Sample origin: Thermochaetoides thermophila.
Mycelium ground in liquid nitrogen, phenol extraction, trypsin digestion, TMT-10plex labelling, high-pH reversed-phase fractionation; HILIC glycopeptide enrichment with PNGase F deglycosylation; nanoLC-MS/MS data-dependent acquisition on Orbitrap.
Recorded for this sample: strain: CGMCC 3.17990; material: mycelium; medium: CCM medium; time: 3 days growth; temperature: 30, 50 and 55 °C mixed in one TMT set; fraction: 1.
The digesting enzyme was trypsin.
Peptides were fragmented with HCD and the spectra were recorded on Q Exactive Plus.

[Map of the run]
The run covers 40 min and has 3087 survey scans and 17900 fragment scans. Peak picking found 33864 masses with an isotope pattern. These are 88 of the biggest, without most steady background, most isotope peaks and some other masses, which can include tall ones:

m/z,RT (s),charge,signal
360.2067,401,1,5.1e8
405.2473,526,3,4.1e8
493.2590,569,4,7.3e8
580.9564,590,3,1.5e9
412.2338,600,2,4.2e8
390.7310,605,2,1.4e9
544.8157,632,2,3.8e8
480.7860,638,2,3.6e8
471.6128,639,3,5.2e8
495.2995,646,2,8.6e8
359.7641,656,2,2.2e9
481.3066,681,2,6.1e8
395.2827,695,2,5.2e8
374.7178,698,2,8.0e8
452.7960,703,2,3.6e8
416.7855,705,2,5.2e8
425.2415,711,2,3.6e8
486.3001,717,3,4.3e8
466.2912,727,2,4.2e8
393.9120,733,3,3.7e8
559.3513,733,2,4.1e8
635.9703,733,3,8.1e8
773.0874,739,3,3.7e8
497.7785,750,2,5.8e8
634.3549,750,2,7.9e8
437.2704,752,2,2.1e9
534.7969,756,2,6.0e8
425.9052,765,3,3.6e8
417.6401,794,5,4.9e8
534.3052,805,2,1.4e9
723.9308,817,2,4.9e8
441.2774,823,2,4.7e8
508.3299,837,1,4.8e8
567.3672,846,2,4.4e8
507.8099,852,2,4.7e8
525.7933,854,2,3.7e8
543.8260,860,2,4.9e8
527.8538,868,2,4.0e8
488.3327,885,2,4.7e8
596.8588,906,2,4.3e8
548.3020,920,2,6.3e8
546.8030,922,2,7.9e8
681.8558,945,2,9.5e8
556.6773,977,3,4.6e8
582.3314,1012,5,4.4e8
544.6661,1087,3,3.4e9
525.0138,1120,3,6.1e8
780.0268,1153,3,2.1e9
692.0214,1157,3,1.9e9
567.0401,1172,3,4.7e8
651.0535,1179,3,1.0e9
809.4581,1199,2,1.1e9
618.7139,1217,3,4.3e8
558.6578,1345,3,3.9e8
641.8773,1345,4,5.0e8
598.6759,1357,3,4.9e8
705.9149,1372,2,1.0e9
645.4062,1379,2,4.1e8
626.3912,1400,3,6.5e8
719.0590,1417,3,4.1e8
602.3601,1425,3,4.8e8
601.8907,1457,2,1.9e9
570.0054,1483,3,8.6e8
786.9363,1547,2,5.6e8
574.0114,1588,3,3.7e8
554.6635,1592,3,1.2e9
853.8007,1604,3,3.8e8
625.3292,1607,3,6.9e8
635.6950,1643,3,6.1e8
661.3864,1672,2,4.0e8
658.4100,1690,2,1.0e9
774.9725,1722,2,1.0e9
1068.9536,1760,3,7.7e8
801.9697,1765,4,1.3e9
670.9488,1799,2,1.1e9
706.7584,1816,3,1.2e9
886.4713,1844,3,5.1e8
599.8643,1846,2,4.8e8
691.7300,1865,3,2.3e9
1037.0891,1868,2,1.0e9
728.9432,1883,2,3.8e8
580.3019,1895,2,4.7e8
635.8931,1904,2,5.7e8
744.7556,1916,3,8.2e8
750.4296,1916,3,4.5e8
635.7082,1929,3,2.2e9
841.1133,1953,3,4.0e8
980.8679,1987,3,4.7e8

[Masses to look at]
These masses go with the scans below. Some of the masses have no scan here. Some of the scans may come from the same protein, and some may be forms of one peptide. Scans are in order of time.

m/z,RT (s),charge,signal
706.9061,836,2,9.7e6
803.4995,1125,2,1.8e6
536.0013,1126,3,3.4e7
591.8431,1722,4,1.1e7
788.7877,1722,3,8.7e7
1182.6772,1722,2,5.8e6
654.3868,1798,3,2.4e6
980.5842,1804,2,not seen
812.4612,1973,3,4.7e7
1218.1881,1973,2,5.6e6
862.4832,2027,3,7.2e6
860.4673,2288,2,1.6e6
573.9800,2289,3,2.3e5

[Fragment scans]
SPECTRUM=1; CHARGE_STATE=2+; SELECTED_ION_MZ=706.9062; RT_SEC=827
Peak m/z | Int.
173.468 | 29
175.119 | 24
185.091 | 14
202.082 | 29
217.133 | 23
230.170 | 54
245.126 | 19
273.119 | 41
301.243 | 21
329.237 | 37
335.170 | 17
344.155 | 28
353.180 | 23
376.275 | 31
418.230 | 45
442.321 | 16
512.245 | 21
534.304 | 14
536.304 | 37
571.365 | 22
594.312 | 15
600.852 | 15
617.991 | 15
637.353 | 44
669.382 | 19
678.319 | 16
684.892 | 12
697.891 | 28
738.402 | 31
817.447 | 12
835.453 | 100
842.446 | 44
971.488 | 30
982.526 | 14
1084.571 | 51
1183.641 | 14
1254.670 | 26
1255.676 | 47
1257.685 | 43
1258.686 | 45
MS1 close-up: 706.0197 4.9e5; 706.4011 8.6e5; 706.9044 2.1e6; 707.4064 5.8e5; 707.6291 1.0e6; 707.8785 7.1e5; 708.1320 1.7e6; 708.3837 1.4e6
ID: [TMT6plex]-VIEGPQGQTVR
ID confidence: 0.90
Source protein: DNA-directed DNA polymerase (CTHT_0061470, G0SFB6, Chaetomium thermophilum)
Interpreted peaks: 175.119 (y1); 842.446 (y8); 971.488 (y9); 1084.571 (y10); 329.237 (b1); 442.321 (b2); 571.365 (b3); 301.243 (a1); 512.245 (internal-PQGQT); 230.170 (cleaved tag)

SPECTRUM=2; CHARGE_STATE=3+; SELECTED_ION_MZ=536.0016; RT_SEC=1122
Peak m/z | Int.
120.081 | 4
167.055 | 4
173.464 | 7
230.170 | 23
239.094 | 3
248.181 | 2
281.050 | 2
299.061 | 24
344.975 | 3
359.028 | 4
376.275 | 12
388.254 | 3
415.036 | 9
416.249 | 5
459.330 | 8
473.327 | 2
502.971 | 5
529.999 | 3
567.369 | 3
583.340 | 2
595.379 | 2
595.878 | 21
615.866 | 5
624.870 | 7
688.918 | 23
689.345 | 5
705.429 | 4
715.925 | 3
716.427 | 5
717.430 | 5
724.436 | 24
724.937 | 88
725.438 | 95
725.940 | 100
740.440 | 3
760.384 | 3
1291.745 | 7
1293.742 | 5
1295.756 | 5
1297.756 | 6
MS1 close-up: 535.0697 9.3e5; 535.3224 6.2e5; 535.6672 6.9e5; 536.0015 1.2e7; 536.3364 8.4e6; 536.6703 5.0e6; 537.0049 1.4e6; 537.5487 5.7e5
ID: [TMT6plex]-WGSEALK[TMT6plex]K[TMT6plex]
ID confidence: 0.90
Source protein: Short/branched chain specific acyl-CoA dehydrogenase, mitochondrial (CTHT_0037110, G0S7P9, Chaetomium thermophilum)
Interpreted peaks: 376.275 (y1); 459.330 (y4++); 567.369 (y6++); 595.878 (y7++); 416.249 (b1); 689.345 (b4); 760.384 (b5); 615.866 (b7++); 388.254 (a1); 529.999 (precursor-H2O+++); 230.170 (cleaved tag)

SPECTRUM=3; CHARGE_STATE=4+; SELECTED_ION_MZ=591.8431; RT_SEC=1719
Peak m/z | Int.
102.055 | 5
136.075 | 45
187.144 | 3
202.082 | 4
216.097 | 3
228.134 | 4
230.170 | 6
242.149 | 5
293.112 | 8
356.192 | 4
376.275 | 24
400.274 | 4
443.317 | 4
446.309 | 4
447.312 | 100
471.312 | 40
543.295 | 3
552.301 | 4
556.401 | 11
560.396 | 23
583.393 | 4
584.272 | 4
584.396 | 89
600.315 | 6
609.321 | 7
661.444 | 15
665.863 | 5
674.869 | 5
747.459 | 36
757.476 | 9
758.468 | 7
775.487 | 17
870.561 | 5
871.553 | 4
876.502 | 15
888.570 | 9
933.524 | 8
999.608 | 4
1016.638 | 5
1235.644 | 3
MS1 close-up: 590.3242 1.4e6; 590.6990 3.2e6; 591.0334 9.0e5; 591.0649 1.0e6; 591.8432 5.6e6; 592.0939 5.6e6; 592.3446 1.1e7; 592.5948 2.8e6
ID: [TMT6plex]-IGAIYEGTSNIQLNTIAK[TMT6plex]
ID confidence: 0.99
Source protein: Short/branched chain specific acyl-CoA dehydrogenase, mitochondrial (CTHT_0037110, G0S7P9, Chaetomium thermophilum)
Interpreted peaks: 376.275 (y1); 447.312 (y2); 560.396 (y3); 661.444 (y4); 775.487 (y5); 888.570 (y6); 1016.638 (y7); 400.274 (b2); 471.312 (b3); 584.396 (b4); 747.459 (b5); 876.502 (b6); 933.524 (b7); 1235.644 (b10); 757.476 (y5-H2O); 870.561 (y6-H2O); 999.608 (y7-NH3); 443.317 (a3); 556.401 (a4); 202.082 (internal-SN); 216.097 (internal-NT); 228.134 (internal-NI); 242.149 (internal-IQ); 293.112 (internal-YE); 356.192 (internal-NIQ); 102.055 (imm E); 136.075 (imm Y); 230.170 (cleaved tag)

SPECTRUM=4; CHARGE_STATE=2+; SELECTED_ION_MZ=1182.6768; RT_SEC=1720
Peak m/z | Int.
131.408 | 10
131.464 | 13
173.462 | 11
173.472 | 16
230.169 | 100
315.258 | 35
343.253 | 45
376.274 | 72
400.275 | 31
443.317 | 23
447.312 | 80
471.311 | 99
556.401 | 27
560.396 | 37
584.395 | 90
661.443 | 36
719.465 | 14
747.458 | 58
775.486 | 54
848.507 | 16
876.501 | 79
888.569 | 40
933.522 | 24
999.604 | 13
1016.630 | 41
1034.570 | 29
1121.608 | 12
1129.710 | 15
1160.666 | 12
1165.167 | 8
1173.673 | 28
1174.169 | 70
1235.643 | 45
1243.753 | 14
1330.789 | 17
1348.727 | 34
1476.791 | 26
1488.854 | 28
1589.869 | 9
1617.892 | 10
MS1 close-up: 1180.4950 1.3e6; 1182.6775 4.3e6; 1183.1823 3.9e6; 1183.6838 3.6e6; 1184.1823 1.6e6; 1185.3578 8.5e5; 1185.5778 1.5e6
Same neutral mass as scan 3, in a different charge state and at about the same time. The peaks in common include that scan's b10, y1, y2, y3, y4, y5, y6 and y7.
ID: [TMT6plex]-IGAIYEGTSNIQLNTIAK[TMT6plex]
ID confidence: 0.99
Source protein: Short/branched chain specific acyl-CoA dehydrogenase, mitochondrial (CTHT_0037110, G0S7P9, Chaetomium thermophilum)
Interpreted peaks: 376.274 (y1); 447.312 (y2); 560.396 (y3); 661.443 (y4); 775.486 (y5); 888.569 (y6); 1016.630 (y7); 1129.710 (y8); 1243.753 (y9); 1330.789 (y10); 1488.854 (y12); 1617.892 (y13); 343.253 (b1); 400.275 (b2); 471.311 (b3); 584.395 (b4); 747.458 (b5); 876.501 (b6); 933.522 (b7); 1034.570 (b8); 1121.608 (b9); 1235.643 (b10); 1348.727 (b11); 1476.791 (b12); 1589.869 (b13); 999.604 (y7-NH3); 315.258 (a1); 443.317 (a3); 556.401 (a4); 719.465 (a5); 848.507 (a6); 1173.673 (precursor-H2O++); 1174.169 (precursor-NH3++); 230.169 (cleaved tag)

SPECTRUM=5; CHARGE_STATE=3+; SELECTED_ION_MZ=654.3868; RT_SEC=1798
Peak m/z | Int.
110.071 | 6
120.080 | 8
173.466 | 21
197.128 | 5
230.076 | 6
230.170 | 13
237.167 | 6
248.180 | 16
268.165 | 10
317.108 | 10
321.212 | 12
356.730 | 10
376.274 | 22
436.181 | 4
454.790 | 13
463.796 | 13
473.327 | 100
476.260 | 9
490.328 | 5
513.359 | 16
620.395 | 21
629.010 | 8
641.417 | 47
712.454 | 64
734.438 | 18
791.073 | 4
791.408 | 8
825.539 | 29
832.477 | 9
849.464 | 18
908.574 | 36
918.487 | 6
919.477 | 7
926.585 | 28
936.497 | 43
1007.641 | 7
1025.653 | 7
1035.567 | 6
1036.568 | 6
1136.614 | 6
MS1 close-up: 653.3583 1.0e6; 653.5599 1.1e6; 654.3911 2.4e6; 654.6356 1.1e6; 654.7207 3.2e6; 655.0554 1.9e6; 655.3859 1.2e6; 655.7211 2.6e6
ID: [TMT6plex]-LGLQALTVSN[Deamidated]NFPK[TMT6plex]
ID confidence: 0.95
Source protein: Proteasome subunit beta (CTHT_0054190, G0SBN3, Chaetomium thermophilum)
Interpreted peaks: 376.274 (y1); 473.327 (y2); 237.167 (y2++); 620.395 (y3); 734.438 (y4); 849.464 (y5); 936.497 (y6); 1035.567 (y7); 1136.614 (y8); 513.359 (b3); 641.417 (b4); 712.454 (b5); 825.539 (b6); 926.585 (b7); 1025.653 (b8); 918.487 (y6-H2O); 919.477 (y6-NH3); 908.574 (b7-H2O); 1007.641 (b8-H2O); 230.076 (internal-N[Deamidated]N); 317.108 (internal-SN[Deamidated]N); 120.080 (imm F); 230.170 (cleaved tag); 1036.568 (y7 13C)

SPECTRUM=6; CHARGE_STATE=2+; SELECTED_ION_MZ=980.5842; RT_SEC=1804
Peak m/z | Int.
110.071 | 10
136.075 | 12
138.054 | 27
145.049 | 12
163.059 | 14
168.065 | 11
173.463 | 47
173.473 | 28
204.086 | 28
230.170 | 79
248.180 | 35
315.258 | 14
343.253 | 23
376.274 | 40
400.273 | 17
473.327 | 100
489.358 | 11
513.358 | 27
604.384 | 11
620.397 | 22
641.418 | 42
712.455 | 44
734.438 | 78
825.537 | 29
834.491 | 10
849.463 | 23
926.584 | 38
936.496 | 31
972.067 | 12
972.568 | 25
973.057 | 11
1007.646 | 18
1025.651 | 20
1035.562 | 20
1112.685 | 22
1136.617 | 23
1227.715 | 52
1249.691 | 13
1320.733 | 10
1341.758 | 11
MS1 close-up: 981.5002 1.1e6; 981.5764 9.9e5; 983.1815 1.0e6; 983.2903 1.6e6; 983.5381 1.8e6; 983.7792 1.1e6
Compared with scan 5, this peptide measures about 0.98 Da lighter. The peaks in common include scan 5's b5, b6, b7, b8, y1, y2, y3 and y4.
ID: [TMT6plex]-LGLQALTVSNNFPK[TMT6plex]
ID confidence: 0.99
Source protein: Proteasome subunit beta (CTHT_0054190, G0SBN3, Chaetomium thermophilum)
Interpreted peaks: 376.274 (y1); 473.327 (y2); 620.397 (y3); 734.438 (y4); 343.253 (b1); 400.273 (b2); 513.358 (b3); 641.418 (b4); 712.455 (b5); 825.537 (b6); 926.584 (b7); 1025.651 (b8); 1112.685 (b9); 1007.646 (b8-H2O); 315.258 (a1); 972.067 (precursor-NH3++); 230.170 (cleaved tag); 972.568 (precursor-NH3++ 13C)

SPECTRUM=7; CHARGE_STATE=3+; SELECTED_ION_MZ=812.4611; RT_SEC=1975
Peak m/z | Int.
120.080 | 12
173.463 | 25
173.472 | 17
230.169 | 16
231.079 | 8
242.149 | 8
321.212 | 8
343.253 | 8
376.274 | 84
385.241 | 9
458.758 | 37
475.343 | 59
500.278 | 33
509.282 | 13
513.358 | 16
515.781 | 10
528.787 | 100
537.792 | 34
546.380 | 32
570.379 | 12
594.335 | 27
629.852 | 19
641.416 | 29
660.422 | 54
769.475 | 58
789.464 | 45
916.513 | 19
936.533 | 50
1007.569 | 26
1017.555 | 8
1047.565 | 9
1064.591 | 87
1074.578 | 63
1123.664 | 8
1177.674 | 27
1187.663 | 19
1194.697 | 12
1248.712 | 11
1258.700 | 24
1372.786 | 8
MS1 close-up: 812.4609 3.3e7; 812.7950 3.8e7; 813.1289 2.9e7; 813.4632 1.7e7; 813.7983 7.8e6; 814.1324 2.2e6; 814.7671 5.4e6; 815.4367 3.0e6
ID: [TMT6plex]-IGIGAQM[Oxidation]TGLALGAFENAVK[TMT6plex]
ID confidence: 0.99
Source protein: Short/branched chain specific acyl-CoA dehydrogenase, mitochondrial (CTHT_0037110, G0S7P9, Chaetomium thermophilum)
Interpreted peaks: 376.274 (y1); 475.343 (y2); 546.380 (y3); 660.422 (y4); 789.464 (y5); 936.533 (y6); 1007.569 (y7); 1064.591 (y8); 1177.674 (y9); 1248.712 (y10); 343.253 (b1); 513.358 (b3); 570.379 (b4); 641.416 (b5); 769.475 (b6); 916.513 (b7); 1017.555 (b8); 1074.578 (b9); 1187.663 (b10); 1258.700 (b11); 1047.565 (y8-NH3); 1123.664 (b10-CH4SO); 1194.697 (b11-CH4SO); 242.149 (internal-IGA); 120.080 (imm F); 230.169 (cleaved tag)

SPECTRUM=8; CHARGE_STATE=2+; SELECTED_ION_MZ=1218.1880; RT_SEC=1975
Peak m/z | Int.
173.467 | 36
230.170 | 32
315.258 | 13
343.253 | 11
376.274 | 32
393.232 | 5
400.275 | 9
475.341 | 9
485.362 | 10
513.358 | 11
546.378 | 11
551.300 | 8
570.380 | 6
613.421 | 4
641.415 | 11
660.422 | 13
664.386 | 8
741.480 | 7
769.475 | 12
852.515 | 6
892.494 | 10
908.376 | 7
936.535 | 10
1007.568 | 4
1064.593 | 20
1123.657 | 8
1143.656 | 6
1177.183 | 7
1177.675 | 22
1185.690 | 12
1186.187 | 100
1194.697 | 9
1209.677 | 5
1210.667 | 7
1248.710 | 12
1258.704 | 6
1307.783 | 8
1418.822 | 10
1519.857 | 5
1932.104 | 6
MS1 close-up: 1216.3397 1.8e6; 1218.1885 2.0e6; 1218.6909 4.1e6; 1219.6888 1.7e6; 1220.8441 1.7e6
Same neutral mass as scan 7, at another charge and at about the same time. The peaks in common include scan 7's y2, y3, y4, y6, y7, y8, y9 and y10.
ID: [TMT6plex]-IGIGAQM[Oxidation]TGLALGAFENAVK[TMT6plex]
ID confidence: 0.99
Source protein: Short/branched chain specific acyl-CoA dehydrogenase, mitochondrial (CTHT_0037110, G0S7P9, Chaetomium thermophilum)
Interpreted peaks: 376.274 (y1); 475.341 (y2); 546.378 (y3); 660.422 (y4); 936.535 (y6); 1007.568 (y7); 1064.593 (y8); 1177.675 (y9); 1248.710 (y10); 1418.822 (y12); 1519.857 (y13); 343.253 (b1); 400.275 (b2); 513.358 (b3); 570.380 (b4); 641.415 (b5); 769.475 (b6); 1258.704 (b11); 852.515 (b7-CH4SO); 1123.657 (b10-CH4SO); 1194.697 (b11-CH4SO); 1307.783 (b12-CH4SO); 315.258 (a1); 485.362 (a3); 613.421 (a5); 741.480 (a6); 1186.187 (precursor-CH4SO++); 1209.677 (precursor-NH3++); 230.170 (cleaved tag)

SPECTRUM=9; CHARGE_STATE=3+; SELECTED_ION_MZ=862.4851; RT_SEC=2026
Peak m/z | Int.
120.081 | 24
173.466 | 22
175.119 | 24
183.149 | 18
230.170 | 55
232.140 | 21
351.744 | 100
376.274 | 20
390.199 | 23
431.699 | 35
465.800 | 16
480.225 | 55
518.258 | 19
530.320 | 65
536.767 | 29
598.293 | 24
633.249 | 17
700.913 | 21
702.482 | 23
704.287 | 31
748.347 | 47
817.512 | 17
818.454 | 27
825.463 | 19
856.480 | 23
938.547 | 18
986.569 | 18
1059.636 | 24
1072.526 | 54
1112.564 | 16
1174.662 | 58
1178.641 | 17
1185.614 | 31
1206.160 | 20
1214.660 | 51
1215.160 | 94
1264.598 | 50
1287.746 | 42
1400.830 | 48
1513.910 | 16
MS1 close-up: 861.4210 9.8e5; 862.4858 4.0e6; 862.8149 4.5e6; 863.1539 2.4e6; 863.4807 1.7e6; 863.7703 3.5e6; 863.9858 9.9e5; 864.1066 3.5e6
ID: [TMT6plex]-C[Carbamidomethyl]QTENPLILIDEIDK[TMT6plex]LGR
ID confidence: 0.99
Source protein: Lon protease homolog, mitochondrial (PIM1, G0S8D7, Chaetomium thermophilum)
Interpreted peaks: 175.119 (y1); 232.140 (y2); 702.482 (y4); 351.744 (y4++); 817.512 (y5); 465.800 (y6++); 1059.636 (y7); 530.320 (y7++); 1174.662 (y8); 1287.746 (y9); 1400.830 (y10); 700.913 (y10++); 1513.910 (y11); 390.199 (b1); 518.258 (b2); 748.347 (b4); 1072.526 (b7); 1185.614 (b8); 1206.160 (b17++); 856.480 (precursor-H2O+++); 230.170 (cleaved tag)

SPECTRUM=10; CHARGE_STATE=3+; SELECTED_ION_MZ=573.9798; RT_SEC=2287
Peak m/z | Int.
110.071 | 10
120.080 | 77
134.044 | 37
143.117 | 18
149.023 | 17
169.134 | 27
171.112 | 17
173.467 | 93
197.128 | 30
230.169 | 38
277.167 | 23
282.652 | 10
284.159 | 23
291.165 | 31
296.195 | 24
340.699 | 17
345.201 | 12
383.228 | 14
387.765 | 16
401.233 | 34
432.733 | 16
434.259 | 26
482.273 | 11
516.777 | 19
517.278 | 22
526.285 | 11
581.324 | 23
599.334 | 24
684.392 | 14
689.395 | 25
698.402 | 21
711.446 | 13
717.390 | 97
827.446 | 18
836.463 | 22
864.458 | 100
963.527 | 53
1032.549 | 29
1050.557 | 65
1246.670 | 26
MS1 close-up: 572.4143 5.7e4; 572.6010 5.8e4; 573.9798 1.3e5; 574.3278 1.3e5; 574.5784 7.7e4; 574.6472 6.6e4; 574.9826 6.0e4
ID: [TMT6plex]-FGPWFVSPVVAGLD
ID confidence: 0.99
Source protein: Proteasome subunit beta (CTHT_0054190, G0SBN3, Chaetomium thermophilum)
Interpreted peaks: 134.044 (y1); 434.259 (b2); 717.390 (b4); 864.458 (b5); 963.527 (b6); 1050.557 (b7); 1246.670 (b9); 1032.549 (b7-H2O); 689.395 (a4); 836.463 (a5); 143.117 (internal-VA-CO); 169.134 (internal-PV-CO); 171.112 (internal-VA); 197.128 (internal-PV); 284.159 (internal-VSP); 296.195 (internal-PVV); 383.228 (internal-VSPV); 120.080 (imm F); 230.169 (cleaved tag)

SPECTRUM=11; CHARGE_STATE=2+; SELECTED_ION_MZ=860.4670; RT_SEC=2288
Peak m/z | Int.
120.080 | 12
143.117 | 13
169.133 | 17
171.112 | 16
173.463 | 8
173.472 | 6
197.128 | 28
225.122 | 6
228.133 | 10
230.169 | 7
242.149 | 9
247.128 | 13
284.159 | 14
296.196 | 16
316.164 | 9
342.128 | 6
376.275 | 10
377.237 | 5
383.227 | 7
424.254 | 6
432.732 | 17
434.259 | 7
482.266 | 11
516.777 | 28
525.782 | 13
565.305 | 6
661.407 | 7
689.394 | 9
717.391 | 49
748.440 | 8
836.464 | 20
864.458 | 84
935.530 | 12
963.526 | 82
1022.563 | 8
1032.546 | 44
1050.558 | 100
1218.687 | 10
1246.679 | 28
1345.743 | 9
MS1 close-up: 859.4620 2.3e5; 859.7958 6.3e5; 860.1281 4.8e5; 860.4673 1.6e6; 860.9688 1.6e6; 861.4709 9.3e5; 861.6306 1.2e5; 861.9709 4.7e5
Same neutral mass as scan 10, at another charge and at about the same time. Shared peaks include that scan's b2, b4, b5, b6, b7 and b9.
ID: [TMT6plex]-FGPWFVSPVVAGLD
ID confidence: 0.99
Source protein: Proteasome subunit beta (CTHT_0054190, G0SBN3, Chaetomium thermophilum)
Interpreted peaks: 247.128 (y2); 377.237 (b1); 434.259 (b2); 717.391 (b4); 864.458 (b5); 963.526 (b6); 1050.558 (b7); 1246.679 (b9); 1345.743 (b10); 1032.546 (b7-H2O); 689.394 (a4); 836.464 (a5); 935.530 (a6); 1022.563 (a7); 1218.687 (a9); 143.117 (internal-VA-CO); 169.133 (internal-PV-CO); 171.112 (internal-VA); 197.128 (internal-PV); 228.133 (internal-VAG); 242.149 (internal-AGL); 284.159 (internal-VSP); 296.196 (internal-PVV); 383.227 (internal-VSPV); 424.254 (internal-PVVAG); 120.080 (imm F); 230.169 (cleaved tag)

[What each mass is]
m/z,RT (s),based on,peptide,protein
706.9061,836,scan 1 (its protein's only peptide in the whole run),[TMT6plex]-VIEGPQGQTVR,DNA-directed DNA polymerase (G0SFB6) (rests on one peptide)
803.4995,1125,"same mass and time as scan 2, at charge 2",[TMT6plex]-WGSEALK[TMT6plex]K[TMT6plex],"Short/branched chain specific acyl-CoA dehydrogenase, mitochondrial (G0S7P9)"
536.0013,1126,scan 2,[TMT6plex]-WGSEALK[TMT6plex]K[TMT6plex],"Short/branched chain specific acyl-CoA dehydrogenase, mitochondrial (G0S7P9)"
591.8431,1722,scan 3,[TMT6plex]-IGAIYEGTSNIQLNTIAK[TMT6plex],"Short/branched chain specific acyl-CoA dehydrogenase, mitochondrial (G0S7P9)"
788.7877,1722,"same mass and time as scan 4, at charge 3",[TMT6plex]-IGAIYEGTSNIQLNTIAK[TMT6plex],"Short/branched chain specific acyl-CoA dehydrogenase, mitochondrial (G0S7P9)"
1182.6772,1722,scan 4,[TMT6plex]-IGAIYEGTSNIQLNTIAK[TMT6plex],"Short/branched chain specific acyl-CoA dehydrogenase, mitochondrial (G0S7P9)"
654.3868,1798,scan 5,[TMT6plex]-LGLQALTVSN[Deamidated]NFPK[TMT6plex],Proteasome subunit beta (G0SBN3)
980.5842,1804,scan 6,[TMT6plex]-LGLQALTVSNNFPK[TMT6plex],Proteasome subunit beta (G0SBN3)
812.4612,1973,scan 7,[TMT6plex]-IGIGAQM[Oxidation]TGLALGAFENAVK[TMT6plex],"Short/branched chain specific acyl-CoA dehydrogenase, mitochondrial (G0S7P9)"
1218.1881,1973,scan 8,[TMT6plex]-IGIGAQM[Oxidation]TGLALGAFENAVK[TMT6plex],"Short/branched chain specific acyl-CoA dehydrogenase, mitochondrial (G0S7P9)"
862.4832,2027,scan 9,[TMT6plex]-C[Carbamidomethyl]QTENPLILIDEIDK[TMT6plex]LGR,PIM1
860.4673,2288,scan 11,[TMT6plex]-FGPWFVSPVVAGLD,Proteasome subunit beta (G0SBN3)
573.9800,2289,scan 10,[TMT6plex]-FGPWFVSPVVAGLD,Proteasome subunit beta (G0SBN3)

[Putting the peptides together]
- Scans 2, 3, 4, 7 and 8: 3 peptides of Short/branched chain specific acyl-CoA dehydrogenase, mitochondrial (CTHT_0037110, G0S7P9, Chaetomium thermophilum). These scans cover residues 154-161, 296-315 and 411-428 of its 436 residues.
- Scans 5, 6, 10 and 11: 2 peptides of Proteasome subunit beta (CTHT_0054190, G0SBN3, Chaetomium thermophilum). These scans cover residues 29-42 and 101-114 of its 206 residues.